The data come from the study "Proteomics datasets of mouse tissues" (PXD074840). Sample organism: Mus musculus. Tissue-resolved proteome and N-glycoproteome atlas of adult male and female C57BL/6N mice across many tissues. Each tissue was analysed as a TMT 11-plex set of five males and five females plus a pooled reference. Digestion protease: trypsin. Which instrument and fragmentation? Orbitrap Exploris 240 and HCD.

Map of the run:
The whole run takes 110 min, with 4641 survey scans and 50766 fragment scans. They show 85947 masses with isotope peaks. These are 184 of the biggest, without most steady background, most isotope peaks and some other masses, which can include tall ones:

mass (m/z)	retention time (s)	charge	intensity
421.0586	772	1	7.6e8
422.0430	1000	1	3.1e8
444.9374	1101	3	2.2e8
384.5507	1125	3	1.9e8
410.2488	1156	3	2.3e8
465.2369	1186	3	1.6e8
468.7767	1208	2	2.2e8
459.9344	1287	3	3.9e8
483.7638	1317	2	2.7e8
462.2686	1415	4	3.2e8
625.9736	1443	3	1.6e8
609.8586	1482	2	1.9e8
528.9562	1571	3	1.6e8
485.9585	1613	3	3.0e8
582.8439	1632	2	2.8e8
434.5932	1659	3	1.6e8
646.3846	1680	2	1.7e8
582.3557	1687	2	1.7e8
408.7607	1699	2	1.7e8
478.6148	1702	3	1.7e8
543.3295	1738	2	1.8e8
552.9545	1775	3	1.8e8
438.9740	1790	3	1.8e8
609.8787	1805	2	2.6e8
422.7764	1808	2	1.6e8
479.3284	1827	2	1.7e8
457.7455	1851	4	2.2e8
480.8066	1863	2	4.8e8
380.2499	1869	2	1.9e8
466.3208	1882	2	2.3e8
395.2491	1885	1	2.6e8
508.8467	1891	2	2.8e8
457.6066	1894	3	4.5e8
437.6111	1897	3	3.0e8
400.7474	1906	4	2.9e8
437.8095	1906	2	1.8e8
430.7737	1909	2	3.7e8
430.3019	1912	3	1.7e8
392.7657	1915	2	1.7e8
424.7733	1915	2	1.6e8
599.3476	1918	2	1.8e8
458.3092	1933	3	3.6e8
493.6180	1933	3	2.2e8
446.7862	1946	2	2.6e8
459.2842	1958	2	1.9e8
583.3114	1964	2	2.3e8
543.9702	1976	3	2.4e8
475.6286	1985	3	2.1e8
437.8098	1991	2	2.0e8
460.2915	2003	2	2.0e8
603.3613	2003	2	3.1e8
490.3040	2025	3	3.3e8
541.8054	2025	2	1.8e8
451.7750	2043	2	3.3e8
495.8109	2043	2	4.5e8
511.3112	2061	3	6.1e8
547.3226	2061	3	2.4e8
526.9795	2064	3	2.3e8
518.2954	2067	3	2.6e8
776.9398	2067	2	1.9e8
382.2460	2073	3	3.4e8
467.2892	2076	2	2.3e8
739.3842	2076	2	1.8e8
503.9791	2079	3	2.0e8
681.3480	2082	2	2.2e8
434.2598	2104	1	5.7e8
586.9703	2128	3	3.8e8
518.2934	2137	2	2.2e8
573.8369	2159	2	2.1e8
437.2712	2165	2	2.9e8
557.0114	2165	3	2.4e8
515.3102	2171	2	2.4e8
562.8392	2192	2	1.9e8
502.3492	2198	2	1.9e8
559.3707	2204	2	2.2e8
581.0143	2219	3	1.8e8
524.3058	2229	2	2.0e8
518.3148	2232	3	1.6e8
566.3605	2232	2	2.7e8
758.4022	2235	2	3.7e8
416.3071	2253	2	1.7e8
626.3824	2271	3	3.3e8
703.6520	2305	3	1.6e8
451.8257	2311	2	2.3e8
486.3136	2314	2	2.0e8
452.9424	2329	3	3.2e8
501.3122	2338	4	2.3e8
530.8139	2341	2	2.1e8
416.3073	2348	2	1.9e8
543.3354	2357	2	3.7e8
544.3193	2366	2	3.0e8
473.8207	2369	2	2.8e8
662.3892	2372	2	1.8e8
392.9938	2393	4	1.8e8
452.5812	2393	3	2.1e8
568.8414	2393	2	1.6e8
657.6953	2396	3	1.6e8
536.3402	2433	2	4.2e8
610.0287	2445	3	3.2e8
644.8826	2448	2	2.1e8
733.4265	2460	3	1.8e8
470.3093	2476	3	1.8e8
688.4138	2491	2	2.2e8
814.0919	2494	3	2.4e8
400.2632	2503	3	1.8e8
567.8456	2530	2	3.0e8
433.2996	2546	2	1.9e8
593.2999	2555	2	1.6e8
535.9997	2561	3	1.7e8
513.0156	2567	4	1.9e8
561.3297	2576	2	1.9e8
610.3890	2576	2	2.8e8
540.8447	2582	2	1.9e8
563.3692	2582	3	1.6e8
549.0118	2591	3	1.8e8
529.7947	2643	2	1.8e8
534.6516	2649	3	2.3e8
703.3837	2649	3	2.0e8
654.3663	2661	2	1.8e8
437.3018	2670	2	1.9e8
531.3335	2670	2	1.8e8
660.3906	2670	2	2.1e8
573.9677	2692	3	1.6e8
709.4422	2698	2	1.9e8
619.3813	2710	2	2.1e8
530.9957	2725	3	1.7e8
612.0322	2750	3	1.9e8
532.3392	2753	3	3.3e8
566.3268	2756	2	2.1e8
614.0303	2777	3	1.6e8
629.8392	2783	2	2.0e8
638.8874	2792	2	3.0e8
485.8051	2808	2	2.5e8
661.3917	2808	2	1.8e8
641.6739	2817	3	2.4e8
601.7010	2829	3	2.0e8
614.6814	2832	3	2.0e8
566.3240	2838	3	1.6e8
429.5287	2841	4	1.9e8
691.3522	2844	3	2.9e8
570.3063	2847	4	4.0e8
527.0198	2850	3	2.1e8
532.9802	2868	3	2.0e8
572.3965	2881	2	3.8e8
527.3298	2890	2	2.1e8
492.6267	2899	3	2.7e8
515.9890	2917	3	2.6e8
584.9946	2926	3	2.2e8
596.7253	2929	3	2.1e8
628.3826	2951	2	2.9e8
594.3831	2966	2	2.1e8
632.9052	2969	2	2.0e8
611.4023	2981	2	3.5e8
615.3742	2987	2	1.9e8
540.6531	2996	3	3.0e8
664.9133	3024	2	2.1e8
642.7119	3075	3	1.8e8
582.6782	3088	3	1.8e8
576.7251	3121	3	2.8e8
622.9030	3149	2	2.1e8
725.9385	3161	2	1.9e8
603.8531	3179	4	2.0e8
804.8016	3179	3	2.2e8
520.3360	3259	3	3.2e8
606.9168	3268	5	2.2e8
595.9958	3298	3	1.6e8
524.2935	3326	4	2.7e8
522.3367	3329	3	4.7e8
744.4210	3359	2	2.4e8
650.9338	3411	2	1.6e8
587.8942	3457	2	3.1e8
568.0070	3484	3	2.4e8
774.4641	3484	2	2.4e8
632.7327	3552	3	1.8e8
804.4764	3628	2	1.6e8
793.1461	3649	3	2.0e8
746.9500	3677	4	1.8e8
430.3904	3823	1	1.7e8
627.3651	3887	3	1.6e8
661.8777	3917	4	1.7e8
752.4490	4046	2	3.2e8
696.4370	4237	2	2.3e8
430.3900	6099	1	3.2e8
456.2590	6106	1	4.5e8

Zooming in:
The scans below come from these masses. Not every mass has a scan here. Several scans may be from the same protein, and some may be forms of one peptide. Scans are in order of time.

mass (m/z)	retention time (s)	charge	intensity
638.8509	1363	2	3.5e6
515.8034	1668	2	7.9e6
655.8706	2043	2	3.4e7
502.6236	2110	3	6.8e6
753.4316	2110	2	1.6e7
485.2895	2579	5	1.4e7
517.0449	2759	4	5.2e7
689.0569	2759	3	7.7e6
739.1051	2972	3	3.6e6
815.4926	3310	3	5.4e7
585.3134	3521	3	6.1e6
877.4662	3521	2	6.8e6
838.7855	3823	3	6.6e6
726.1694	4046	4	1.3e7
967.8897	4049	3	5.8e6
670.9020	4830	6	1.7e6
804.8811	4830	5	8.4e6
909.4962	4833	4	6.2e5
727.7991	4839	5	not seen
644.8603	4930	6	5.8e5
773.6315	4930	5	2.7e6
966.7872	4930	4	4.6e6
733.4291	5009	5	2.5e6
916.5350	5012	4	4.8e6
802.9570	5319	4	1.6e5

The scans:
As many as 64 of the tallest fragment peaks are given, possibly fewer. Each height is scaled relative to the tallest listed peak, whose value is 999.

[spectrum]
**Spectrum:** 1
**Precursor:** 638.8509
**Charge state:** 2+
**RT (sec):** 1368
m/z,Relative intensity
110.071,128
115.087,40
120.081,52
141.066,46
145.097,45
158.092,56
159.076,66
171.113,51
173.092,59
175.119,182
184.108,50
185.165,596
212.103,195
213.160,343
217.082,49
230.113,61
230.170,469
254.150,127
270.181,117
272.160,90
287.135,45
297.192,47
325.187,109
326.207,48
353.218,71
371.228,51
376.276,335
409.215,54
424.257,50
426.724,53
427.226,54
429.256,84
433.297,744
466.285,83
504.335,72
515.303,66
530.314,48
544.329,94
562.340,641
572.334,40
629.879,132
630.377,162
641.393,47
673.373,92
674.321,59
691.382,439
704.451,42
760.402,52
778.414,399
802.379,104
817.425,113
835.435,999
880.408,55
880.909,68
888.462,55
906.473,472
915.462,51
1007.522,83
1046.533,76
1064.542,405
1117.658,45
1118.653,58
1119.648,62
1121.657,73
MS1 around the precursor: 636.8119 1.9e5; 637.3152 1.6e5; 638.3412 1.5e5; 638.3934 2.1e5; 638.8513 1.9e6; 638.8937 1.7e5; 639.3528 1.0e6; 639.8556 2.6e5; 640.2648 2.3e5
Explained peaks:
ion	m/z
int GT-H2O	141.066
int TA-CO	145.097
int GT	159.076
int LG	171.113
int TA	173.092
a2	185.165
int GTA-H2O	212.103
b2	213.160
int SE	217.082
int GTA	230.113
intact tag	230.170
int LGT-H2O	254.150
b3	270.181
int LGT	272.160
int GTAG	287.135
b4-H2O	353.218
b4	371.228
y1	376.276
y6-H2O++	409.215
b5-H2O	424.257
y2	433.297
y3-H2O	544.329
y3	562.340
y4-H2O	673.373
y4	691.382
y5-H2O	760.402
y5	778.414
y6-H2O	817.425
y6	835.435
y7-H2O	888.462
y7	906.473
y8	1007.522
y9-H2O	1046.533
y9	1064.542
Proposed sequence: VLGTAGSEEGK[+229.1629]
Probability correct: 99%

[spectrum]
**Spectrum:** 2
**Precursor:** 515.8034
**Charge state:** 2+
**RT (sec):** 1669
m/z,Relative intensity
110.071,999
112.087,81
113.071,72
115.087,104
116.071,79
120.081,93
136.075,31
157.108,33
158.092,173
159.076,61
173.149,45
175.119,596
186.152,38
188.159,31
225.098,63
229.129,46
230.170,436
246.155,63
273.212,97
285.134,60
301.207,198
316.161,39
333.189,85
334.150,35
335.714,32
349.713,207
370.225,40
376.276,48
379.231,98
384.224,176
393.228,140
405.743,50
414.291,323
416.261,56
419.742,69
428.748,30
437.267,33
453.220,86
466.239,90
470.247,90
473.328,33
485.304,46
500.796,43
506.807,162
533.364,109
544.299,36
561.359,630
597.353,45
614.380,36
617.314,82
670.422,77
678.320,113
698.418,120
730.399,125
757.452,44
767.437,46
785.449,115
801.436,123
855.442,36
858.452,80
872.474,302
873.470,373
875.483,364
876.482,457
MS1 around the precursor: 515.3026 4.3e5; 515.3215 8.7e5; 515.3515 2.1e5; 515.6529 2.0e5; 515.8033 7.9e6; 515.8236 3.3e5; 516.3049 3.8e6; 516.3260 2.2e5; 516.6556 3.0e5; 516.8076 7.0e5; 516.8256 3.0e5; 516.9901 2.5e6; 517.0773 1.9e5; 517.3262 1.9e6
Explained peaks:
ion	m/z
Imm-H	110.071
Imm-R-NH3	112.087
Imm-F	120.081
y1-H2O	157.108
y1-NH3	158.092
int SA	159.076
y1	175.119
int HS	225.098
y2-NH3	229.129
intact tag	230.170
y2	246.155
a1	273.212
int FH	285.134
b1	301.207
y3-NH3	316.161
y3	333.189
b4++	349.713
b5-H2O++	384.224
b5++	393.228
b2	414.291
b6-H2O++	419.742
b6++	428.748
y4-NH3	453.220
y4	470.247
a3	533.364
b3	561.359
y5	617.314
a4	670.422
b4	698.418
y6	730.399
a5	757.452
b5-H2O	767.437
b5	785.449
Proposed sequence: [+229.1629]-ALFHSAR
Probability correct: 99%

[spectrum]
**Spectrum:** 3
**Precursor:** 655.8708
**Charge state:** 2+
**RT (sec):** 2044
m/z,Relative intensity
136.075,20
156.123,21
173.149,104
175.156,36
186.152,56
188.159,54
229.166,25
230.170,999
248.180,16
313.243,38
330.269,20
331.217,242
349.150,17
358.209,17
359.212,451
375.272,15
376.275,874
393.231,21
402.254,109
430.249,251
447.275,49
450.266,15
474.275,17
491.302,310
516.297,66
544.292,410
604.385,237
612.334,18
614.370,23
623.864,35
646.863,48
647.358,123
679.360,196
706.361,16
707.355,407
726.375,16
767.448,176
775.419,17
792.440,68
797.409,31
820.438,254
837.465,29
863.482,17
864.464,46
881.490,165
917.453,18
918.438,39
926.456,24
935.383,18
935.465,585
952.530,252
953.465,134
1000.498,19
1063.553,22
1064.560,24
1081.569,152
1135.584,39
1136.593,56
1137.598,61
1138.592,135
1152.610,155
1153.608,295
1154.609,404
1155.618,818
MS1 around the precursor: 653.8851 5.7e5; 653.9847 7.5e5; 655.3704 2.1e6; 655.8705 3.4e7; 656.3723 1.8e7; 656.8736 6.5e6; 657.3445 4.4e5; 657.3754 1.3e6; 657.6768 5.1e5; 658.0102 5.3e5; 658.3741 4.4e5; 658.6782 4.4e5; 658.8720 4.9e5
Explained peaks:
ion	m/z
Imm-Y	136.075
intact tag	230.170
a1	331.217
int ANY	349.150
b1	359.212
y1	376.275
a2	402.254
b2	430.249
y2-NH3	474.275
y2	491.302
a3	516.297
b3	544.292
y3	604.385
parent-H2O++	646.863
parent-NH3++	647.358
a4	679.360
b4	707.355
y4	767.448
a5	792.440
b5	820.438
y5-H2O	863.482
y5-NH3	864.464
y5	881.490
b6-H2O	917.453
b6-NH3	918.438
b6	935.465
y6	952.530
Proposed sequence: [+229.1629]-EANYIDK[+229.1629]
Probability correct: 99%

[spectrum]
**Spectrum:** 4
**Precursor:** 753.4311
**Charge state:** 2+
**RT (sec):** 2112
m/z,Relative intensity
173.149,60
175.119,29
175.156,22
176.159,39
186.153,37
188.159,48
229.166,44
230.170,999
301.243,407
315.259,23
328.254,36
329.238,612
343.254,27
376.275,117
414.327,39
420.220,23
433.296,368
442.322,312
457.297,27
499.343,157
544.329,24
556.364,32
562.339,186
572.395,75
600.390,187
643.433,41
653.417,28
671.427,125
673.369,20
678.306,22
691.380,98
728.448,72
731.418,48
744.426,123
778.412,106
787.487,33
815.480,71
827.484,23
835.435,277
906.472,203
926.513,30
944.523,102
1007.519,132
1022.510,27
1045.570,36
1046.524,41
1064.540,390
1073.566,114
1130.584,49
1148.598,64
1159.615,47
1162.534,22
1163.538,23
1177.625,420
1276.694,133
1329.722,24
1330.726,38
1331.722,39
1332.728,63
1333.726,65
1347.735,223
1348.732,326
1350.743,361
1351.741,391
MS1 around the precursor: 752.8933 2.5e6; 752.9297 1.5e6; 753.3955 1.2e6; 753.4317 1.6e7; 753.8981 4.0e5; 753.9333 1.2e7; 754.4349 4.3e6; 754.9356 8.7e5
Against scan 1, this peptide measures about 229.16 Da heavier. Shared peaks include that scan's y2, y3, y4, y5, y6, y7, y8 and y9. Shifted by that mass: scan 1's b2 to 442.322, b3 to 499.343, b4 to 600.390.
Explained peaks:
ion	m/z
intact tag	230.170
a1	301.243
b1	329.238
y1	376.275
a2	414.327
y2	433.296
b2	442.322
b3	499.343
y3-H2O	544.329
y3	562.339
a4	572.395
b4	600.390
a5	643.433
b5-H2O	653.417
b5	671.427
y4-H2O	673.369
y4	691.380
b6	728.448
parent-H2O++	744.426
y5	778.412
a7	787.487
b7	815.480
y6	835.435
y7	906.472
b8-H2O	926.513
b8	944.523
y8	1007.519
a9	1045.570
y9-H2O	1046.524
y9	1064.540
b9	1073.566
b10	1130.584
y10-H2O	1159.615
y10	1177.625
Proposed sequence: [+229.1629]-VLGTAGSEEGK[+229.1629]
Probability correct: 99%

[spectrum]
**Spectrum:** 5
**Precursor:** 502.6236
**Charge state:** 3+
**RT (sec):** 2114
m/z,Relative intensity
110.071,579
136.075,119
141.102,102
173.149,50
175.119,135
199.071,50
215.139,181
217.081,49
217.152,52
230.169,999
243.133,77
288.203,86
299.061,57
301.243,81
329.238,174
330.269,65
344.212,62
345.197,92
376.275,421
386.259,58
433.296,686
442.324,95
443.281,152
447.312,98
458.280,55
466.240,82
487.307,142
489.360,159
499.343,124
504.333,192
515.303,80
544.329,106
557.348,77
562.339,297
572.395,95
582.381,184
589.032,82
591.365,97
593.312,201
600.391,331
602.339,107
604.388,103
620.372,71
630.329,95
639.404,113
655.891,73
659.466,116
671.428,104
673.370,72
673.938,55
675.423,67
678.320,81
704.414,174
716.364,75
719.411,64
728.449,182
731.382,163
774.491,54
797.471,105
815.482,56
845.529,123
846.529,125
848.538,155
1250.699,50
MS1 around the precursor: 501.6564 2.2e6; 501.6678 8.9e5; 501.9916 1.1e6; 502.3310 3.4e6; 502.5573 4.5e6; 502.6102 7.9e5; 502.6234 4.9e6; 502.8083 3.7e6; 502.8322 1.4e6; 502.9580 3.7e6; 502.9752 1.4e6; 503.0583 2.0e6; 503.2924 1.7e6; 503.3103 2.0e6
The same neutral mass as scan 4, in a different charge state and at about the same time. The peaks in common include that scan's b3, b4, b5, b6, b7, y1, y2 and y3.
Explained peaks:
ion	m/z
y2++	217.152
intact tag	230.169
a1	301.243
b1	329.238
y1	376.275
y2	433.296
b2	442.324
b3	499.343
y3-H2O	544.329
y3	562.339
a4	572.395
b4-H2O	582.381
b4	600.391
b5	671.428
y4-H2O	673.370
b6	728.449
b7-H2O	797.471
b7	815.482
Proposed sequence: [+229.1629]-VLGTAGSEEGK[+229.1629]
Probability correct: 99%

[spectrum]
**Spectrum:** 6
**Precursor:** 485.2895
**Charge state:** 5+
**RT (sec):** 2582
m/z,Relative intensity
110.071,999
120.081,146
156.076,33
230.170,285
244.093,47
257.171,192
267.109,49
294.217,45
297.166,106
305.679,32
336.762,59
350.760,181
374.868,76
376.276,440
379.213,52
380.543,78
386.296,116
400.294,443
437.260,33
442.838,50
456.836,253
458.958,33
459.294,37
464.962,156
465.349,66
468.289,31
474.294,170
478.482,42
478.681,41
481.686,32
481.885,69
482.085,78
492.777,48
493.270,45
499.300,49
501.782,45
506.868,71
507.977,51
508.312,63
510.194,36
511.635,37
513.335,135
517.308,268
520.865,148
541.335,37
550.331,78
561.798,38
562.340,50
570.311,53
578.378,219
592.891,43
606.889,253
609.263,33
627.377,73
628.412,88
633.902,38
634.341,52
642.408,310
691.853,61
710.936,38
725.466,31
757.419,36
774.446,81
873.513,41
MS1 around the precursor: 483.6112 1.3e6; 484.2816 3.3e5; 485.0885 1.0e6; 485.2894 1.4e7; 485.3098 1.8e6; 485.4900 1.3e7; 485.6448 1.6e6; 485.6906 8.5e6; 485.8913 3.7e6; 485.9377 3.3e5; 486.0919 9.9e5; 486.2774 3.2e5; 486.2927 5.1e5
Explained peaks:
ion	m/z
Imm-H	110.071
Imm-F	120.081
intact tag	230.170
int QN[+0.9840]	244.093
y2++	257.171
int HE	267.109
b1++	294.217
y3-NH3++	305.679
b2++	350.760
y1	376.276
y4-NH3++	379.213
y7+++	380.543
b3++	400.294
y5++	437.260
b4++	456.836
b9+++	474.294
parent-H2O^5	481.686
parent-NH3^5	481.885
parent-NH3^5 isotope	482.085
y6-H2O++	492.777
y6-NH3++	493.270
y6++	501.782
y2	513.335
b10+++	517.308
b5++	520.865
b11+++	550.331
y7-NH3++	561.798
y7++	570.311
b6++	578.378
b7++	606.889
y3	627.377
y9++	634.341
b8++	642.408
y10++	691.853
b9++	710.936
y4-NH3	757.419
y4	774.446
y5	873.513
Proposed sequence: [+229.1629]-K[+229.1629]LVLQN[+0.9840]GAHEVFNHK[+229.1629]
Probability correct: 99%

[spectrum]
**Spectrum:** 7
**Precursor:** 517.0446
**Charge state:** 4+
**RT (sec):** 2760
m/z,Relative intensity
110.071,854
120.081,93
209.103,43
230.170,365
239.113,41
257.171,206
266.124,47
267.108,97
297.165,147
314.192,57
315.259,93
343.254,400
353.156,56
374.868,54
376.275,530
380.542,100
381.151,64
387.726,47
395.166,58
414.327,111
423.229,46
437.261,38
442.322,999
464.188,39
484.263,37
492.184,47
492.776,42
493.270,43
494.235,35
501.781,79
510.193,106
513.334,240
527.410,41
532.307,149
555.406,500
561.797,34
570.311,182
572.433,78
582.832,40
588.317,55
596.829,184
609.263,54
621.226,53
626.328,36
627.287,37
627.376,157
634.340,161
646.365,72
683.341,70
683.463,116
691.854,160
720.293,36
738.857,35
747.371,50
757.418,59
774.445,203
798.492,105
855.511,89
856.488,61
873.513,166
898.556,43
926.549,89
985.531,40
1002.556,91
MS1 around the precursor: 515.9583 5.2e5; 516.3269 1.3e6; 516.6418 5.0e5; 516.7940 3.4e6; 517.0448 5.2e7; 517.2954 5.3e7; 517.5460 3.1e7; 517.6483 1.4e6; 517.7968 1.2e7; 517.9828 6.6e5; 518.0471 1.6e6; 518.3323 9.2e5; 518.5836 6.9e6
Against scan 6, this peptide measures about 357.26 Da lighter. The peaks in common include scan 6's y4, y5, y5++, y6++, y7++, y7+++, y9++ and y10++. Shifted by that mass, divided by the ion's charge: that scan's b9++ to 532.307 (b8++ here).
Explained peaks:
ion	m/z
Imm-H	110.071
Imm-F	120.081
int AH	209.103
intact tag	230.170
int HE-CO	239.113
y2++	257.171
int GAH	266.124
int HE	267.108
y3++	314.192
a1	315.259
b1	343.254
y1	376.275
y7+++	380.542
int N[+0.9840]GAH	381.151
y4++	387.726
int GAHE	395.166
a2	414.327
y9+++	423.229
y5++	437.261
b2	442.322
y6-H2O++	492.776
y6-NH3++	493.270
y6++	501.781
y2	513.334
a3	527.410
b8++	532.307
b3	555.406
y7-NH3++	561.797
y7++	570.311
b9-NH3++	588.317
b9++	596.829
y3	627.376
y9++	634.340
b10++	646.365
y10-NH3++	683.341
b4	683.463
y10++	691.854
y11-NH3++	747.371
y4-NH3	757.418
y4	774.445
b5	798.492
b6	855.511
y5-NH3	856.488
y5	873.513
a7	898.556
b7	926.549
y6-NH3	985.531
y6	1002.556
Proposed sequence: [+229.1629]-LVLQN[+0.9840]GAHEVFNHK[+229.1629]
Probability correct: 99%

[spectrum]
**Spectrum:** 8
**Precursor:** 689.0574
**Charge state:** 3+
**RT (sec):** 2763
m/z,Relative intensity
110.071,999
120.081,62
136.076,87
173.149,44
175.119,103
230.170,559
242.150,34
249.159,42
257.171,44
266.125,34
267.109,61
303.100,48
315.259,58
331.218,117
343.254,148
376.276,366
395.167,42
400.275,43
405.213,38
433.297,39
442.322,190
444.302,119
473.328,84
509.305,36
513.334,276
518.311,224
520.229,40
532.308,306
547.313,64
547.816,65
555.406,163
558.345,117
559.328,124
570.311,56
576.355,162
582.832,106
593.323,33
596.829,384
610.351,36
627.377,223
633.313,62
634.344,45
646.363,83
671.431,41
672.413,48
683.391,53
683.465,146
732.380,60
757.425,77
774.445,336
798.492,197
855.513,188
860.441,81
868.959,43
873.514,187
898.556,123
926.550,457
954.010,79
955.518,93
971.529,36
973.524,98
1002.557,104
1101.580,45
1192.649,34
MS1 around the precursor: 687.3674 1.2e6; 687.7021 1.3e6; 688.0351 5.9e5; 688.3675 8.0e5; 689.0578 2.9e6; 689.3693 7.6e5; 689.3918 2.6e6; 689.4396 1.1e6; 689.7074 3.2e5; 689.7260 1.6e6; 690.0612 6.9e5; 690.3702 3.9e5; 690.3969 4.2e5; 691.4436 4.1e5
Same neutral mass as scan 7, in a different charge state and at about the same time. Recurring here: that scan's y2, y2++, y3, y4, y5, y6, y7++ and y9++.
Explained peaks:
ion	m/z
Imm-H	110.071
Imm-F	120.081
intact tag	230.170
int LQ	242.150
y2++	257.171
int GAH	266.125
int HE	267.109
a1	315.259
b1	343.254
y1	376.276
int GAHE	395.167
b2	442.322
y2	513.334
b8++	532.308
b3	555.406
y7++	570.311
b9++	596.829
y3-NH3	610.351
y3	627.377
y9++	634.344
b10++	646.363
b4	683.465
y4-NH3	757.425
y4	774.445
b5	798.492
b6	855.513
y5	873.514
a7	898.556
b7	926.550
y6	1002.557
b9	1192.649
Proposed sequence: [+229.1629]-LVLQN[+0.9840]GAHEVFNHK[+229.1629]
Probability correct: 99%

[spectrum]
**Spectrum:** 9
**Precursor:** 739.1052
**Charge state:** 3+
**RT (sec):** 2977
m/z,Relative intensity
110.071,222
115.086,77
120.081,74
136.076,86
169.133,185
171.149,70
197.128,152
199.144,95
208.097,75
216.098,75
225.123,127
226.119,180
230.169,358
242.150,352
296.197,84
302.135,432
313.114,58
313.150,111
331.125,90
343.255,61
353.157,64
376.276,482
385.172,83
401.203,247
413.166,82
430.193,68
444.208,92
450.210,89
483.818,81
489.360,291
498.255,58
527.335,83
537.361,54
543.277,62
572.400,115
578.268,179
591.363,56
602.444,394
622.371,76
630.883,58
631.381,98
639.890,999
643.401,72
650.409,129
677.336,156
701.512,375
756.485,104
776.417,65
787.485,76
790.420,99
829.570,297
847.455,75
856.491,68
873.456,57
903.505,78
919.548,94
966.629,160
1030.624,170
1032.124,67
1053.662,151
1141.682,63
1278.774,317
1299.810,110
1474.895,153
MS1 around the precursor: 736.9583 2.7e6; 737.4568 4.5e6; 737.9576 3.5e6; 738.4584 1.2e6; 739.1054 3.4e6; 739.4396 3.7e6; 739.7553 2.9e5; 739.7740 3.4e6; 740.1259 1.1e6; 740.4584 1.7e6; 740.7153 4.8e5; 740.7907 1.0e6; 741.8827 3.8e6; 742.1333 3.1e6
Explained peaks:
ion	m/z
Imm-H	110.071
int VP-CO	169.133
int VV-CO	171.149
int VP	197.128
int VV	199.144
int QS	216.098
b2-NH3	225.123
int PQ	226.119
intact tag	230.169
b2	242.150
int VVP	296.197
int SDV	302.135
int QSD-H2O	313.114
int PQS	313.150
int QSD	331.125
int QSH	353.157
y1	376.276
int SDVV	401.203
int QSDV	430.193
b4	444.208
int PQSH	450.210
y6++	483.818
y2	489.360
y7++	527.335
b5	543.277
int PQSHQ	578.268
y8++	591.363
y3	602.444
y9-H2O++	630.883
y9-NH3++	631.381
y9++	639.890
int PQSHQV	677.336
y4	701.512
y12++	787.485
y5	829.570
y6	966.629
y7	1053.662
y9	1278.774
y11	1474.895
Proposed sequence: LQSDVVVPVPQSHQVLIK[+229.1629]
Probability correct: 99%

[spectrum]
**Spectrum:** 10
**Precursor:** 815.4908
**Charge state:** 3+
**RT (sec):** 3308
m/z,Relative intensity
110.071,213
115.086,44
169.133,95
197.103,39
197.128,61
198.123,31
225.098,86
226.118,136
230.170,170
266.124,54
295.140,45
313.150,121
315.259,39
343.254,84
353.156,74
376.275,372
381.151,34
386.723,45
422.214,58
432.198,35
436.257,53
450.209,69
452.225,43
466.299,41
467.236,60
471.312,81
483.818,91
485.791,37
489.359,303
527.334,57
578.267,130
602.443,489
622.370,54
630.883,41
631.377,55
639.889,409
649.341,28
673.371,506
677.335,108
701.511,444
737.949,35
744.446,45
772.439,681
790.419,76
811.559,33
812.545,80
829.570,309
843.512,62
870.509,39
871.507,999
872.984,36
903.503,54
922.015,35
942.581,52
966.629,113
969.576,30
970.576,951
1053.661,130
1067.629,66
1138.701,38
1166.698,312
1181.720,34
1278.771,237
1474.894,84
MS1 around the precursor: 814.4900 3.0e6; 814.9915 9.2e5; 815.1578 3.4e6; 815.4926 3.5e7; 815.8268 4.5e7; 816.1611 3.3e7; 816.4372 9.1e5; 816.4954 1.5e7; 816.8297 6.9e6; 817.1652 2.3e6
Relative to scan 9, this peptide measures about 229.16 Da heavier. Shared peaks include scan 9's y5, y6, y6++, y7, y7++, y9, y9++ and y11. Moved by the same mass: that scan's b2 to 471.312, b4 to 673.371, b5 to 772.439.
Explained peaks:
ion	m/z
Imm-H	110.071
int VP-CO	169.133
int SH-CO	197.103
int VP	197.128
int PQ-CO	198.123
int SH	225.098
int PQ	226.118
intact tag	230.170
int HQ	266.124
int PQS-H2O	295.140
int PQS	313.150
a1	315.259
b1	343.254
int QSH	353.156
y1	376.275
int PQSH	450.209
int SHQV	452.225
b2	471.312
y6++	483.818
y2	489.359
y7++	527.334
int PQSHQ	578.267
y3	602.443
y9-H2O++	630.883
y9-NH3++	631.377
y9++	639.889
b4	673.371
int PQSHQV	677.335
y4	701.511
y11++	737.949
a5	744.446
b5	772.439
y5-NH3	812.545
y5	829.570
a6	843.512
b6	871.507
b15++	922.015
a7	942.581
y6	966.629
b7	970.576
y7	1053.661
b8	1067.629
a9	1138.701
b9	1166.698
y8	1181.720
y9	1278.771
y11	1474.894
Proposed sequence: [+229.1629]-LQSDVVVPVPQSHQVLIK[+229.1629]
Probability correct: 99%

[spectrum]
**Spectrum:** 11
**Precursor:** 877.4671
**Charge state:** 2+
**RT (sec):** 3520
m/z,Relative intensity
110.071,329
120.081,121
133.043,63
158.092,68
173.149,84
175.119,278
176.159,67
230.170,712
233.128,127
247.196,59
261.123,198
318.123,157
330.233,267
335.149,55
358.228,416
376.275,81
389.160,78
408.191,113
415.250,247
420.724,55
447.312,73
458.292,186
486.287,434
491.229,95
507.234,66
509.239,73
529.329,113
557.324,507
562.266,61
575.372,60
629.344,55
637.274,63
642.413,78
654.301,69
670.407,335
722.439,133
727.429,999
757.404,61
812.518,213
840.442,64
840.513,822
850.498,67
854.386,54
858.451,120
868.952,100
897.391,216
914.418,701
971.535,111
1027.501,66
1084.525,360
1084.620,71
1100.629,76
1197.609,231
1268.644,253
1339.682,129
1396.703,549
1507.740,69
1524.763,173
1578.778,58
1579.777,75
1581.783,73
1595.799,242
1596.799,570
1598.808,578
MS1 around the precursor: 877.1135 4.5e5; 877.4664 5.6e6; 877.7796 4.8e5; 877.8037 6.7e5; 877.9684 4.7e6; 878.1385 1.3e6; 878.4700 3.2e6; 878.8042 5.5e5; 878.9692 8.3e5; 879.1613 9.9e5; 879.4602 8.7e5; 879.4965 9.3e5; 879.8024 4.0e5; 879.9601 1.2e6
Explained peaks:
ion	m/z
Imm-F	120.081
Imm-C(cam)	133.043
y1-NH3	158.092
y1	175.119
intact tag	230.170
int PY-CO	233.128
int PY	261.123
y2-NH3	318.123
a1	330.233
y2	335.149
b1	358.228
y3-NH3	389.160
int PYF	408.191
b2	415.250
a3	458.292
b3	486.287
y4	507.234
int PYFT	509.239
a4	529.329
b4	557.324
y5-NH3	637.274
a5	642.413
y5	654.301
b5	670.407
b6	727.429
a7	812.518
b7	840.513
parent-NH3++	868.952
y7-NH3	897.391
y7	914.418
y8	1027.501
y9	1084.525
b9	1100.629
y10	1197.609
y11	1268.644
y12	1339.682
y13	1396.703
Proposed sequence: [+229.1629]-QGAALGIPYFTAC[+57.0215]R
Probability correct: 99%

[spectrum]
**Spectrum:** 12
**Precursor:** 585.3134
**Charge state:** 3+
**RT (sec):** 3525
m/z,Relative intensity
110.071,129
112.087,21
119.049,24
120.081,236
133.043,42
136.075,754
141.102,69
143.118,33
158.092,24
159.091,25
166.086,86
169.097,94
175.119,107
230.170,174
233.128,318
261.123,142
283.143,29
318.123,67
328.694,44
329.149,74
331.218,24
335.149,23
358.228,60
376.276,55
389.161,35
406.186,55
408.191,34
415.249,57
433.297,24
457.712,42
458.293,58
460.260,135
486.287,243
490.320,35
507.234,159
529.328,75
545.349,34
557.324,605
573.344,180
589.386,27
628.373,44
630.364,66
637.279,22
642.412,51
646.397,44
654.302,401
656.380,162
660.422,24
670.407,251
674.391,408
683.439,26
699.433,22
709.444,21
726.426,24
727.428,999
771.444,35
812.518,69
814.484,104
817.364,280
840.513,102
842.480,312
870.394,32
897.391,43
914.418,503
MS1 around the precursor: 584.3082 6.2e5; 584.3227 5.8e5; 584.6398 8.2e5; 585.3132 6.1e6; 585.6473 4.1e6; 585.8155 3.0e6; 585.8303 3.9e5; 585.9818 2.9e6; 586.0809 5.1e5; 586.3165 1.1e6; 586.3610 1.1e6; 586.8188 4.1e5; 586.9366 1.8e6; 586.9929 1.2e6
The same neutral mass as scan 11, in a different charge state and at about the same time. Recurring here: that scan's b5, b6, b7, y1, y2, y4, y5 and y7.
Explained peaks:
ion	m/z
Imm-R-NH3	112.087
Imm-F	120.081
Imm-C(cam)	133.043
Imm-Y	136.075
y1-NH3	158.092
y1	175.119
intact tag	230.170
int PY-CO	233.128
int PY	261.123
y2-NH3	318.123
y2	335.149
b1	358.228
y3-NH3	389.161
y3	406.186
int PYF	408.191
b2	415.249
y7++	457.712
a3	458.293
b3	486.287
y4	507.234
a4	529.328
b4	557.324
y5-NH3	637.279
a5	642.412
y5	654.302
b5	670.407
a6	699.433
b6	727.428
a7	812.518
y6	817.364
b7	840.513
y7-NH3	897.391
y7	914.418
Proposed sequence: [+229.1629]-QGAALGIPYFTAC[+57.0215]R
Probability correct: 99%
Further peaks fit a co-eluting peptide: [+229.1629]-TELTPAYF, 2+, precursor 585.82. Ions: y1 166.086, y2 329.149, b2 460.260, b3 573.344, b4 674.391, b5 771.444, b6 842.480

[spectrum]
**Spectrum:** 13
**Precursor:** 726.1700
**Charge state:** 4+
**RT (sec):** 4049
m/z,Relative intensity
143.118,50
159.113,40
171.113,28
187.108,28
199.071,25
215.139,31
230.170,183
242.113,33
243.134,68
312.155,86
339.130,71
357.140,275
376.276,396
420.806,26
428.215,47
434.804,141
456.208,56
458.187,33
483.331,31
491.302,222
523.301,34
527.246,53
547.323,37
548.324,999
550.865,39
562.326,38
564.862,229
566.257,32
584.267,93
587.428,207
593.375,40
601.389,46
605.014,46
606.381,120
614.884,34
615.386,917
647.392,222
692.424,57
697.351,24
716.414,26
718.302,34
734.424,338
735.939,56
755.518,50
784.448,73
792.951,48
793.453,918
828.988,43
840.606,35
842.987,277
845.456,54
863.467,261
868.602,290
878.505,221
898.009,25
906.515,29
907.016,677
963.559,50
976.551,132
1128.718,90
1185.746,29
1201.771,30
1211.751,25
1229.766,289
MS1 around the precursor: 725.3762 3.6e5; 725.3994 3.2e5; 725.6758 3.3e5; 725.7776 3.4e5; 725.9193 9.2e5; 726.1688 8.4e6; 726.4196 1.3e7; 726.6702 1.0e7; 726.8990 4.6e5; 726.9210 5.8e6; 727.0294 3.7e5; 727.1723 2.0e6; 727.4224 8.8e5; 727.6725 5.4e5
Explained peaks:
ion	m/z
int VA-CO	143.118
int SV-CO	159.113
int VA	171.113
int SV	187.108
int IE-CO	215.139
intact tag	230.170
int PGS	242.113
int IE	243.134
int PGSD	357.140
y1	376.276
b4++	434.804
int PGSDV	456.208
b5++	483.331
y2	491.302
int PGSDVA	527.246
y3	548.324
b6++	564.862
b1	587.428
b7-H2O++	606.381
b7++	615.386
y4	647.392
b9++	692.424
y5-H2O	716.414
y5	734.424
b10++	735.939
b3	755.518
b11-H2O++	784.448
b11++	793.453
a4	840.606
b12++	842.987
y6-H2O	845.456
y6	863.467
b4	868.602
b13++	878.505
b14-H2O++	898.009
b14++	907.016
b15++	963.559
y7	976.551
b6	1128.718
a7	1201.771
b7-H2O	1211.751
b7	1229.766
Proposed sequence: [+229.1629]-K[+229.1629]PALPYTPGSDVAGIIESVGDK[+229.1629]
Probability correct: 99%

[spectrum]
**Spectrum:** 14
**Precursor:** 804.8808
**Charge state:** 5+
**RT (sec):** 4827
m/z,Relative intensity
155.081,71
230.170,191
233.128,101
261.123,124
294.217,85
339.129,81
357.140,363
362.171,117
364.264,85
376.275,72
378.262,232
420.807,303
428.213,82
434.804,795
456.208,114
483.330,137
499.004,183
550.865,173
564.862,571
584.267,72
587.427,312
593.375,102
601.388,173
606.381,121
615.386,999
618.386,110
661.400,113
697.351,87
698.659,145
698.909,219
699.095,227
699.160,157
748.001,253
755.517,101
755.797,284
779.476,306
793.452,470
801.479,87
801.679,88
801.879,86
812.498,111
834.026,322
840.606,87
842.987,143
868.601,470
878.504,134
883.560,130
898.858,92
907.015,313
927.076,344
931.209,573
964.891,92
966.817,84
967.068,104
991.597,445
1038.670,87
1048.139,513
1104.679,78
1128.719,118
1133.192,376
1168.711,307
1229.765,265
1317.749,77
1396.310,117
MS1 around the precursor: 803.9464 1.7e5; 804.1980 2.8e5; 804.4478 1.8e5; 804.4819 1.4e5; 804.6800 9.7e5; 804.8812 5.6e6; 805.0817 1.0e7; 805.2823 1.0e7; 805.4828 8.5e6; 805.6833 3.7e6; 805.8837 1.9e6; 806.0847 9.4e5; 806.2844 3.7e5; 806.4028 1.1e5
Relative to scan 13, this peptide measures about 1118.72 Da heavier. Recurring here: scan 13's b6++, b7, b7++, b11++, b12++, b13++, b14++ and y1.
Explained peaks:
ion	m/z
int PG	155.081
intact tag	230.170
int PY-CO	233.128
int PY	261.123
b1++	294.217
int PGSD	357.140
int PYT	362.171
y1	376.275
b3++	378.262
b4++	434.804
int PGSDV	456.208
b5++	483.330
y7+++	499.004
b6++	564.862
b1	587.427
b7-H2O++	606.381
b7++	615.386
y11+++	618.386
y12+++	661.400
y13+++	699.095
y7++	748.001
b3	755.517
y15+++	755.797
y16+++	779.476
b11++	793.452
parent-NH3^5	801.479
parent-NH3^5 isotope	801.679
parent-NH3^5 2nd isotope	801.879
y17+++	812.498
y9++	834.026
a4	840.606
b12++	842.987
b4	868.601
b13++	878.504
y10++	883.560
y20+++	898.858
b14++	907.015
y11++	927.076
y21+++	931.209
y22+++	964.891
y12++	991.597
y5	1038.670
y13++	1048.139
y14++	1104.679
b6	1128.719
y15++	1133.192
y16++	1168.711
b7	1229.765
y21++	1396.310
Proposed sequence: [+229.1629]-K[+229.1629]PALPYTPGSDVAGIIESVGDK[+229.1629]VSAFK[+229.1629]K[+229.1629]
Probability correct: 99%

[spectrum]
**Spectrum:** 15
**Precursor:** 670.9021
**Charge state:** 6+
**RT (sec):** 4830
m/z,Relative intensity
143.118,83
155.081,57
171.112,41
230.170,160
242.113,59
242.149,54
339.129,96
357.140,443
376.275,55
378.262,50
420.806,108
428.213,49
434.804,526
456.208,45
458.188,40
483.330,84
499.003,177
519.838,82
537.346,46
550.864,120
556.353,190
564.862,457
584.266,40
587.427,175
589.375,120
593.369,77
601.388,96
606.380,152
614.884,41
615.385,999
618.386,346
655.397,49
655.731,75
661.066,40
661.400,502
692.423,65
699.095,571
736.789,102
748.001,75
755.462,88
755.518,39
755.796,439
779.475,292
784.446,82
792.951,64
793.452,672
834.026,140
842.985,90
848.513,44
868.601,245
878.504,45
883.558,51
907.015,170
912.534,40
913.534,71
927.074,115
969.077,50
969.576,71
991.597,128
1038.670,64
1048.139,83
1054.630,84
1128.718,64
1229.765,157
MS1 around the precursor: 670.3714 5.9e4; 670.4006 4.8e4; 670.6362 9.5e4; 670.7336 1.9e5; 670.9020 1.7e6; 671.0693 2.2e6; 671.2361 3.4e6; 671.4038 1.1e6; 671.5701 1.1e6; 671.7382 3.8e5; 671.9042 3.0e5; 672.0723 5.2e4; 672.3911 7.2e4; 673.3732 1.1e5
Same neutral mass as scan 14, at another charge and at about the same time. Recurring here: scan 14's y11++, y11+++, y12++, y12+++, y13++, y13+++, y15+++ and y16+++.
Explained peaks:
ion	m/z
int VA-CO	143.118
int PG	155.081
int VA	171.112
intact tag	230.170
int PGS	242.113
int AGI	242.149
int PGSD	357.140
y1	376.275
b3++	378.262
b4++	434.804
int PGSDV	456.208
b5++	483.330
y7+++	499.003
y5++	519.838
y8+++	537.346
y9+++	556.353
b6++	564.862
b1	587.427
y10+++	589.375
b7-H2O++	606.380
b7++	615.385
y11+++	618.386
b8-NH3++	655.397
y12+++	661.400
b9++	692.423
y13+++	699.095
y14+++	736.789
y7++	748.001
b3	755.518
y15+++	755.796
y16+++	779.475
b11-H2O++	784.446
b11++	793.452
y9++	834.026
b12++	842.985
b4	868.601
b13++	878.504
y10++	883.558
b14++	907.015
y11++	927.074
y12++	991.597
y5	1038.670
y13++	1048.139
b6	1128.718
b7	1229.765
Proposed sequence: [+229.1629]-K[+229.1629]PALPYTPGSDVAGIIESVGDK[+229.1629]VSAFK[+229.1629]K[+229.1629]
Probability correct: 99%

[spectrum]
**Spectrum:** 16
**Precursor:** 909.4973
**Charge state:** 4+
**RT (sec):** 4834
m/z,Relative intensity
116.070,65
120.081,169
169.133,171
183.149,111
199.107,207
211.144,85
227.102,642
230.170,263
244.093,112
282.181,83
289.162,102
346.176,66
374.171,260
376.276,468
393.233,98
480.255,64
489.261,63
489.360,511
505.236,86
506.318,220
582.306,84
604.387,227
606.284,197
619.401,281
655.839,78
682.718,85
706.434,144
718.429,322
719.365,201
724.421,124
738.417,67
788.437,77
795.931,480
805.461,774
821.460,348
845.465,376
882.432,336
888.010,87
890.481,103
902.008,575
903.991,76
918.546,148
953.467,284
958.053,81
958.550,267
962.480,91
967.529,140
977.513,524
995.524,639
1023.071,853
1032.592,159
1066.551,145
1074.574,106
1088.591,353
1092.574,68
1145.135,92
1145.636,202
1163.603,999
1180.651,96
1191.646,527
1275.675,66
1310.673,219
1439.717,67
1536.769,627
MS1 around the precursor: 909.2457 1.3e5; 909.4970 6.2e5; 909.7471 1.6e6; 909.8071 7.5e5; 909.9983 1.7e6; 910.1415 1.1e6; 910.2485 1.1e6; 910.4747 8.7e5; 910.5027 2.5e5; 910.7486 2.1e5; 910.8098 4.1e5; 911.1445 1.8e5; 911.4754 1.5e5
Explained peaks:
ion	m/z
intact tag	230.170
y1	376.276
y2	489.360
y3	604.387
y4	718.429
b10++	738.417
y5-NH3	788.437
b11++	795.931
y5	805.461
b12++	845.465
b13++	902.008
y6	918.546
b14++	958.550
b7	962.480
b15++	1023.071
y7	1032.592
b16++	1088.591
b17++	1145.135
b17++ isotope	1145.636
b18++	1180.651
y9	1275.675
Proposed sequence: MSVGDK[+229.1629]DK[+229.1629]GVDVIIEMLANENLSNDLK[+229.1629]
Probability correct: 99%

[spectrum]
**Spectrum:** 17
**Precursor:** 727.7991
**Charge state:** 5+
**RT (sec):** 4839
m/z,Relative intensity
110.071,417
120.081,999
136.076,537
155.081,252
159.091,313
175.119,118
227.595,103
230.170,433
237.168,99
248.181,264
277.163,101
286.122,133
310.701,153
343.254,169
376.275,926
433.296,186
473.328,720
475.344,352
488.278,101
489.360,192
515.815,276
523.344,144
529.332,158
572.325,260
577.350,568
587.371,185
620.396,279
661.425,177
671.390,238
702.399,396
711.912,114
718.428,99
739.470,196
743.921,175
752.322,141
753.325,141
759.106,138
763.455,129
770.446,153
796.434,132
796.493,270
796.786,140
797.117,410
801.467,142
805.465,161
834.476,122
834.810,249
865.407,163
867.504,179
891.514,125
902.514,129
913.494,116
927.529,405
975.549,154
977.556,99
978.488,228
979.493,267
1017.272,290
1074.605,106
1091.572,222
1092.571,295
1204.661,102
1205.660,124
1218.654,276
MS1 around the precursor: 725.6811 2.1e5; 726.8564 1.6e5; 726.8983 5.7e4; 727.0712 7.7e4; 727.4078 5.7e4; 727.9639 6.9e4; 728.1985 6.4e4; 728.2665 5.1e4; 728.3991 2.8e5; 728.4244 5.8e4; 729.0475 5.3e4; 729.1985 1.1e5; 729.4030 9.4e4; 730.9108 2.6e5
Same neutral mass as scan 16, at another charge and at about the same time. Recurring here: scan 16's y1, y2, y4 and y5.
Explained peaks:
ion	m/z
intact tag	230.170
y1	376.275
y2	489.360
y8-H2O++	572.325
y3-NH3	587.371
y4	718.428
y5	805.465
Proposed sequence: MSVGDK[+229.1629]DK[+229.1629]GVDVIIEMLANENLSNDLK[+229.1629]
Probability correct: 60%

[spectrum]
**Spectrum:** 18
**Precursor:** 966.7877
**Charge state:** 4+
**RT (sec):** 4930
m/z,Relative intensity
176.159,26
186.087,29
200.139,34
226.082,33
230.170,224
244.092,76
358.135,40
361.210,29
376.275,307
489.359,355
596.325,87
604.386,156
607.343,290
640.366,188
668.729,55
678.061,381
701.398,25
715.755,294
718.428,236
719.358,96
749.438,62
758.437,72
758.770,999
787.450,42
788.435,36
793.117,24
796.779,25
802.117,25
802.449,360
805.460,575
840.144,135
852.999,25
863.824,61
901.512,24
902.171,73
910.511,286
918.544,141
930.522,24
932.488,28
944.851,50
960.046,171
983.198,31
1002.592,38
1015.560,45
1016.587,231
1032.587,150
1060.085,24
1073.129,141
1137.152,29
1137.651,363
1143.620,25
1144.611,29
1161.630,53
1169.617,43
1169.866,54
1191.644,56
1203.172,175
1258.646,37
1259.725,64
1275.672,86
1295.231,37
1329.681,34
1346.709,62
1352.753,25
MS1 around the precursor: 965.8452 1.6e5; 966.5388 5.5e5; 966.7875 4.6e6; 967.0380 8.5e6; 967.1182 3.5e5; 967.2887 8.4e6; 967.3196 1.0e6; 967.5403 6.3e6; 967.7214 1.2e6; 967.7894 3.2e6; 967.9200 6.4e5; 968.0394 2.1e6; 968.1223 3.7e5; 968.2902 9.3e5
Relative to scan 16, this peptide measures about 229.16 Da heavier. Recurring here: that scan's y1, y2, y3, y4, y5, y6, y7 and y9. Shifted by that mass, divided by the ion's charge: scan 16's b7 to 1191.644, b10++ to 852.999, b11++ to 910.511, b12++ to 960.046, b13++ to 1016.587.
Explained peaks:
ion	m/z
int AN	186.087
int NE-H2O	226.082
intact tag	230.170
int NE	244.092
int NEN	358.135
b1	361.210
y1	376.275
y2	489.359
b7++	596.325
y3	604.386
b11+++	607.343
b12+++	640.366
b13+++	678.061
y4-NH3	701.398
b14+++	715.755
y4	718.428
b5	719.358
b15+++	758.770
y5-H2O	787.450
y5-NH3	788.435
b16+++	802.449
y5	805.460
b17+++	840.144
b10++	852.999
b18+++	863.824
y6-NH3	901.512
b11++	910.511
y6	918.544
b20+++	944.851
b12++	960.046
y7-NH3	1015.560
b13++	1016.587
y7	1032.587
b14++	1073.129
b15++	1137.651
y8-H2O	1143.620
y8-NH3	1144.611
y8	1161.630
b7	1191.644
b16++	1203.172
y9-NH3	1258.646
y9	1275.672
b18++	1295.231
y10-NH3	1329.681
y10	1346.709
Proposed sequence: [+229.1629]-MSVGDK[+229.1629]DK[+229.1629]GVDVIIEMLANENLSNDLK[+229.1629]
Probability correct: 99%

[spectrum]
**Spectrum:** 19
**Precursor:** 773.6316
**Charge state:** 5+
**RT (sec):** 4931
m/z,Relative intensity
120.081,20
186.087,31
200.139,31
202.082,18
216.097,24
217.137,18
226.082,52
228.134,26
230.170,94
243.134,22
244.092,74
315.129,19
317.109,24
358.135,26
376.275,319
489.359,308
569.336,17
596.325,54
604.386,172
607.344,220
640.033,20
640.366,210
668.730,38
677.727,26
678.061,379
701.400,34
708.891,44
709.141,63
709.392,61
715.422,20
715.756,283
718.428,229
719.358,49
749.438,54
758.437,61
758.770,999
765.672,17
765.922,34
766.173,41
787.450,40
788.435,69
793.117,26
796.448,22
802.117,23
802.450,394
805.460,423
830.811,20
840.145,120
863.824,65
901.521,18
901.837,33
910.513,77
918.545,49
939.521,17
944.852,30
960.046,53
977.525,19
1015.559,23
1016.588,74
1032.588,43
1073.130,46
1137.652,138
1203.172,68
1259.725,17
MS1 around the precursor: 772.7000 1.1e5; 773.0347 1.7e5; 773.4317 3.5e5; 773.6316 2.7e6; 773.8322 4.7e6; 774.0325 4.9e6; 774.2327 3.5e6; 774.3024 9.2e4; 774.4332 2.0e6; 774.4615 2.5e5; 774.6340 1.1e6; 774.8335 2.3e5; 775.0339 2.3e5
Same neutral mass as scan 18, in a different charge state and at about the same time. The peaks in common include that scan's b20+++, y1, y2, y3, y4, y5, y6 and y7.
Explained peaks:
ion	m/z
int AN	186.087
int NL-CO	200.139
int SN	202.082
int NE-CO	216.097
int NE-H2O	226.082
int NL	228.134
intact tag	230.170
int IE	243.134
int NE	244.092
int ANE	315.129
int SND	317.109
int NEN	358.135
y1	376.275
y2	489.359
b7++	596.325
y3	604.386
b11+++	607.344
b12+++	640.366
b13+++	678.061
y4-NH3	701.400
b14+++	715.756
y4	718.428
b5	719.358
b15+++	758.770
y5-H2O	787.450
y5-NH3	788.435
b16+++	802.450
y5	805.460
b17+++	840.145
b18+++	863.824
y6-NH3	901.521
b19+++	901.837
b11++	910.513
y6	918.545
b20+++	944.852
b12++	960.046
y7-NH3	1015.559
b13++	1016.588
y7	1032.588
b14++	1073.130
b15++	1137.652
b16++	1203.172
b17++	1259.725
Proposed sequence: [+229.1629]-MSVGDK[+229.1629]DK[+229.1629]GVDVIIEMLANENLSNDLK[+229.1629]
Probability correct: 99%

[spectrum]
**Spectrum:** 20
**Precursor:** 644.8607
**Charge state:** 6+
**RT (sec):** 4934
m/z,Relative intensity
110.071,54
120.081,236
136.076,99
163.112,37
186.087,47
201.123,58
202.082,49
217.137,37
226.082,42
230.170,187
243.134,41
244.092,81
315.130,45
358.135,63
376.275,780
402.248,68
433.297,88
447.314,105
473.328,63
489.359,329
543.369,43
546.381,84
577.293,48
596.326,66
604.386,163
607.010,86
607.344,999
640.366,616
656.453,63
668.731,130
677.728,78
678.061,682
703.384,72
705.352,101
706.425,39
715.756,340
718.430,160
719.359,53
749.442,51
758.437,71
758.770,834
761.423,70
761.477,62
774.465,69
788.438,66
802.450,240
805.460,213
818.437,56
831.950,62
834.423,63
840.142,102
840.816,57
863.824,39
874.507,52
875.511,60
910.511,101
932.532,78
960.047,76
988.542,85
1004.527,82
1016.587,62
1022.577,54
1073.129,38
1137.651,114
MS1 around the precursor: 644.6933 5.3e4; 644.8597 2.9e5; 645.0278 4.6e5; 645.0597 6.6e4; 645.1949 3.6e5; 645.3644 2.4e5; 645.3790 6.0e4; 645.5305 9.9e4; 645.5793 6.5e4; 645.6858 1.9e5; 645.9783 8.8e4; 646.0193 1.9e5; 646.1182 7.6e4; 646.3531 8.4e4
The same neutral mass as scan 19, in a different charge state and at about the same time. Recurring here: scan 19's b16+++, b17+++, b18+++, y1, y2, y3, y4 and y5.
Explained peaks:
ion	m/z
int AN	186.087
int LS	201.123
int SN	202.082
int NE-H2O	226.082
intact tag	230.170
int IE	243.134
int NE	244.092
int ANE	315.130
int NEN	358.135
y1	376.275
y2	489.359
b7++	596.326
y3	604.386
b11+++	607.344
b12+++	640.366
b13+++	678.061
b14+++	715.756
y4	718.430
b5	719.359
b15+++	758.770
y5-NH3	788.438
b16+++	802.450
y5	805.460
b17+++	840.142
b18+++	863.824
b11++	910.511
b12++	960.047
b13++	1016.587
b14++	1073.129
b15++	1137.651
Proposed sequence: [+229.1629]-MSVGDK[+229.1629]DK[+229.1629]GVDVIIEMLANENLSNDLK[+229.1629]
Probability correct: 99%

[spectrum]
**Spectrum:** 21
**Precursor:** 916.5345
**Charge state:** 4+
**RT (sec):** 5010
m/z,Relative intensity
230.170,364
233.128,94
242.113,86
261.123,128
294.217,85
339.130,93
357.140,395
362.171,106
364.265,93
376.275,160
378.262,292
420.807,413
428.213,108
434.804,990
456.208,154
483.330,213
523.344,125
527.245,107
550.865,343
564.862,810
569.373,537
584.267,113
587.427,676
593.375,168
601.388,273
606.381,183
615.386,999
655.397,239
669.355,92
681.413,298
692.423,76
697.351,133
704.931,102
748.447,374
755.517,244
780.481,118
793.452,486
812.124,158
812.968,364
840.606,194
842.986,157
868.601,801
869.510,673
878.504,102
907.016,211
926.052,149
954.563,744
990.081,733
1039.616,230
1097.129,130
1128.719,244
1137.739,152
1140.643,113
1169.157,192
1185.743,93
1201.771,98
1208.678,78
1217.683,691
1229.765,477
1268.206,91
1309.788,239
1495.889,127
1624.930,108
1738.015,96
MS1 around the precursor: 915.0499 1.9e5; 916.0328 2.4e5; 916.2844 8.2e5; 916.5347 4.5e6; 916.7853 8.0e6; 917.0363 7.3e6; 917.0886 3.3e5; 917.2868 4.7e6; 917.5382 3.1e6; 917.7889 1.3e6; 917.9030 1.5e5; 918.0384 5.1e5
Compared with scan 14, the neutral mass is about 357.26 Da lighter. The peaks in common include scan 14's b6++, b7, b7++, b11++, b12++, b13++, b14++ and y1. Moved by the same mass, divided by the ion's charge: that scan's y5 to 681.413 (y4 here), y7++ to 569.373 (y6++ here), y9++ to 655.397 (y8++ here), y10++ to 704.931 (y9++ here), y11++ to 748.447 (y10++ here).
Explained peaks:
ion	m/z
intact tag	230.170
int PY-CO	233.128
int PGS	242.113
int PY	261.123
b1++	294.217
int PGSD	357.140
int PYT	362.171
y1	376.275
b3++	378.262
b4++	434.804
int PGSDV	456.208
b5++	483.330
y2	523.344
int PGSDVA	527.245
b6++	564.862
y6++	569.373
b1	587.427
b7-H2O++	606.381
b7++	615.386
y8++	655.397
y4	681.413
b9++	692.423
y9++	704.931
y10++	748.447
b3	755.517
y5	780.481
b11++	793.452
y20+++	812.124
y11++	812.968
a4	840.606
b12++	842.986
b4	868.601
y12++	869.510
b13++	878.504
b14++	907.016
y13++	926.052
y14++	954.563
y15++	990.081
y16++	1039.616
y17++	1097.129
b6	1128.719
y6	1137.739
y18++	1140.643
y19++	1169.157
a7	1201.771
y20-H2O++	1208.678
y20++	1217.683
b7	1229.765
y21++	1268.206
y8	1309.788
y10	1495.889
y11	1624.930
y12	1738.015
Proposed sequence: [+229.1629]-K[+229.1629]PALPYTPGSDVAGIIESVGDK[+229.1629]VSAFK[+229.1629]
Probability correct: 99%

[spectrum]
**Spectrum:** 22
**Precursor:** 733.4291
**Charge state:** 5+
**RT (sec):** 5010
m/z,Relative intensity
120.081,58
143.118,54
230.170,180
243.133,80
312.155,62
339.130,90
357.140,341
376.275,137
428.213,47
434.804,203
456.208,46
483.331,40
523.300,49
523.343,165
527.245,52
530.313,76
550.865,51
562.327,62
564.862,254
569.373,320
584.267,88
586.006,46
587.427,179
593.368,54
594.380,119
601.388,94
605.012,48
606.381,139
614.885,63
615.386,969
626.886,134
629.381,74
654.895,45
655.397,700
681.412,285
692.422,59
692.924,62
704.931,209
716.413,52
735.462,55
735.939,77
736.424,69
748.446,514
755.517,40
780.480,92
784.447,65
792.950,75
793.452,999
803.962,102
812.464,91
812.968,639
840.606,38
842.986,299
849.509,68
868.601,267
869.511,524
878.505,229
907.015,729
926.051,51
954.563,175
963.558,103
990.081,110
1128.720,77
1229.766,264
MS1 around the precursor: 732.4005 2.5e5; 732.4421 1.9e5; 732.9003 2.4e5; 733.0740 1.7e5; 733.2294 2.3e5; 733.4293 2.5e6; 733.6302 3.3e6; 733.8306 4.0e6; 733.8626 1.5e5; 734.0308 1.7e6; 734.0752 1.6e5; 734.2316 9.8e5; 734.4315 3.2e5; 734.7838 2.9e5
The same neutral mass as scan 21, at another charge and at about the same time. The peaks in common include that scan's y8++, y9++, y10++, y11++, y12++, y13++, y14++ and y15++.
Explained peaks:
ion	m/z
Imm-F	120.081
intact tag	230.170
int IE	243.133
int PGSD	357.140
y1	376.275
b4++	434.804
int PGSDV	456.208
b5++	483.331
y2	523.343
int PGSDVA	527.245
int GDK[+229.1629]	530.313
b6++	564.862
y6++	569.373
b1	587.427
y3	594.380
b7-H2O++	606.381
b7++	615.386
y7++	626.886
int VGDK[+229.1629]	629.381
y8++	655.397
y4	681.412
b9++	692.422
b9++ isotope	692.924
y9++	704.931
b10++	735.939
y10++	748.446
b3	755.517
y5	780.480
b11-H2O++	784.447
b11++	793.452
y11-H2O++	803.962
y11++	812.968
a4	840.606
b12++	842.986
b4	868.601
y12++	869.511
b13++	878.505
b14++	907.015
y13++	926.051
y14++	954.563
b15++	963.558
y15++	990.081
b6	1128.720
b7	1229.766
Proposed sequence: [+229.1629]-K[+229.1629]PALPYTPGSDVAGIIESVGDK[+229.1629]VSAFK[+229.1629]
Probability correct: 99%

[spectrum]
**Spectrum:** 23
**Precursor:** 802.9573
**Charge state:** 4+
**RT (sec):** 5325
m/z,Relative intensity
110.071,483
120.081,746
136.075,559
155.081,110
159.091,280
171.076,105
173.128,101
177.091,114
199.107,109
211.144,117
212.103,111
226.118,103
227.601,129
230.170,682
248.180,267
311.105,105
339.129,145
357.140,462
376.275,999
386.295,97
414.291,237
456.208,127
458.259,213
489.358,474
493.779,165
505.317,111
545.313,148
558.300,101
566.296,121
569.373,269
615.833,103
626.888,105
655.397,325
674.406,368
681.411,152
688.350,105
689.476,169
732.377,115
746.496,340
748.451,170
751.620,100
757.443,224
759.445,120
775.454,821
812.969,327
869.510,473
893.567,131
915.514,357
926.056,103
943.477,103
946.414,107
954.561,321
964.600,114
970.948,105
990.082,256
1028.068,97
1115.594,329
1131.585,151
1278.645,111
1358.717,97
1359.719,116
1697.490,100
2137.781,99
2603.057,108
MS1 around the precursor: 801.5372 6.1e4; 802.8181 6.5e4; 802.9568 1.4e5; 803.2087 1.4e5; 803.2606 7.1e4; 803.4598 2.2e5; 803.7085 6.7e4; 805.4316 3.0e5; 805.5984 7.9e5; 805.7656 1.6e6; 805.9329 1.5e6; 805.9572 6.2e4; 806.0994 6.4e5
Relative to scan 21, this peptide measures about 454.31 Da lighter. Shared peaks include that scan's y6++, y8++, y10++, y11++, y12++, y13++, y14++ and y15++. Shifted by that mass: scan 21's b4 to 414.291 (b2 here), b6 to 674.406 (b4 here), b7 to 775.454 (b5 here).
Explained peaks:
ion	m/z
Imm-F	120.081
Imm-Y	136.075
int PG	155.081
int TP	199.107
int LP	211.144
intact tag	230.170
int PGSD	357.140
y1	376.275
a2	386.295
b2	414.291
int PGSDV	456.208
y6++	569.373
y7++	626.888
y8++	655.397
b4	674.406
y4	681.411
y10++	748.451
b5-H2O	757.443
b5	775.454
y11++	812.969
y12++	869.510
y13++	926.056
y14++	954.561
y15++	990.082
b9	1131.585
b12	1358.717
b12 isotope	1359.719
Proposed sequence: [+229.1629]-ALPYTPGSDVAGIIESVGDK[+229.1629]VSAFK[+229.1629]
Probability correct: 99%

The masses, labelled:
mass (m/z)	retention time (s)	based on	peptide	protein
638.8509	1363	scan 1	VLGTAGSEEGK[+229.1629]	Cryz
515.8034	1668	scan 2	[+229.1629]-ALFHSAR	Cryz (or a close relative)
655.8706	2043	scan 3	[+229.1629]-EANYIDK[+229.1629]	Cryz
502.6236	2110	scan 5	[+229.1629]-VLGTAGSEEGK[+229.1629]	Cryz
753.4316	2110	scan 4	[+229.1629]-VLGTAGSEEGK[+229.1629]	Cryz
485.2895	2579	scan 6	[+229.1629]-K[+229.1629]LVLQN[+0.9840]GAHEVFNHK[+229.1629]	Cryz
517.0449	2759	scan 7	[+229.1629]-LVLQN[+0.9840]GAHEVFNHK[+229.1629]	Cryz
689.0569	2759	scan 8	[+229.1629]-LVLQN[+0.9840]GAHEVFNHK[+229.1629]	Cryz
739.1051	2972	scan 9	LQSDVVVPVPQSHQVLIK[+229.1629]	Cryz
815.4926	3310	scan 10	[+229.1629]-LQSDVVVPVPQSHQVLIK[+229.1629]	Cryz
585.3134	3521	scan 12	[+229.1629]-QGAALGIPYFTAC[+57.0215]R	Cryz
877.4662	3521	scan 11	[+229.1629]-QGAALGIPYFTAC[+57.0215]R	Cryz
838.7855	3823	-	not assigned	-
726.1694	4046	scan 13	[+229.1629]-K[+229.1629]PALPYTPGSDVAGIIESVGDK[+229.1629]	Cryz
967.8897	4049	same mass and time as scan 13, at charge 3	[+229.1629]-K[+229.1629]PALPYTPGSDVAGIIESVGDK[+229.1629]	Cryz
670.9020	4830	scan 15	[+229.1629]-K[+229.1629]PALPYTPGSDVAGIIESVGDK[+229.1629]VSAFK[+229.1629]K[+229.1629]	Cryz
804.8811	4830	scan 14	[+229.1629]-K[+229.1629]PALPYTPGSDVAGIIESVGDK[+229.1629]VSAFK[+229.1629]K[+229.1629]	Cryz
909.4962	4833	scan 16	MSVGDK[+229.1629]DK[+229.1629]GVDVIIEMLANENLSNDLK[+229.1629]	Cryz
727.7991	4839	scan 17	MSVGDK[+229.1629]DK[+229.1629]GVDVIIEMLANENLSNDLK[+229.1629] (uncertain)	Cryz, if the peptide is right
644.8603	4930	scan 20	[+229.1629]-MSVGDK[+229.1629]DK[+229.1629]GVDVIIEMLANENLSNDLK[+229.1629]	Cryz
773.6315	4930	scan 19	[+229.1629]-MSVGDK[+229.1629]DK[+229.1629]GVDVIIEMLANENLSNDLK[+229.1629]	Cryz
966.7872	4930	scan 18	[+229.1629]-MSVGDK[+229.1629]DK[+229.1629]GVDVIIEMLANENLSNDLK[+229.1629]	Cryz
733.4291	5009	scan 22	[+229.1629]-K[+229.1629]PALPYTPGSDVAGIIESVGDK[+229.1629]VSAFK[+229.1629]	Cryz
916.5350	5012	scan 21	[+229.1629]-K[+229.1629]PALPYTPGSDVAGIIESVGDK[+229.1629]VSAFK[+229.1629]	Cryz
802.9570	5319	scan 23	[+229.1629]-ALPYTPGSDVAGIIESVGDK[+229.1629]VSAFK[+229.1629]	Cryz

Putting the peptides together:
- Scans 1, 2, 3, 4, 5, 6, 7, 8, 9, 10, 11, 12, 13, 14, 15, 16, 18, 19, 20, 21, 22 and 23: 12 peptides of Quinone oxidoreductase (Cryz, P47199). These scans cover residues 24-41, 62-89, 125-145, 176-208 and 211-237 of its 331 residues. 1 of the peptides could also come from a close relative. Scan 17 may belong here too.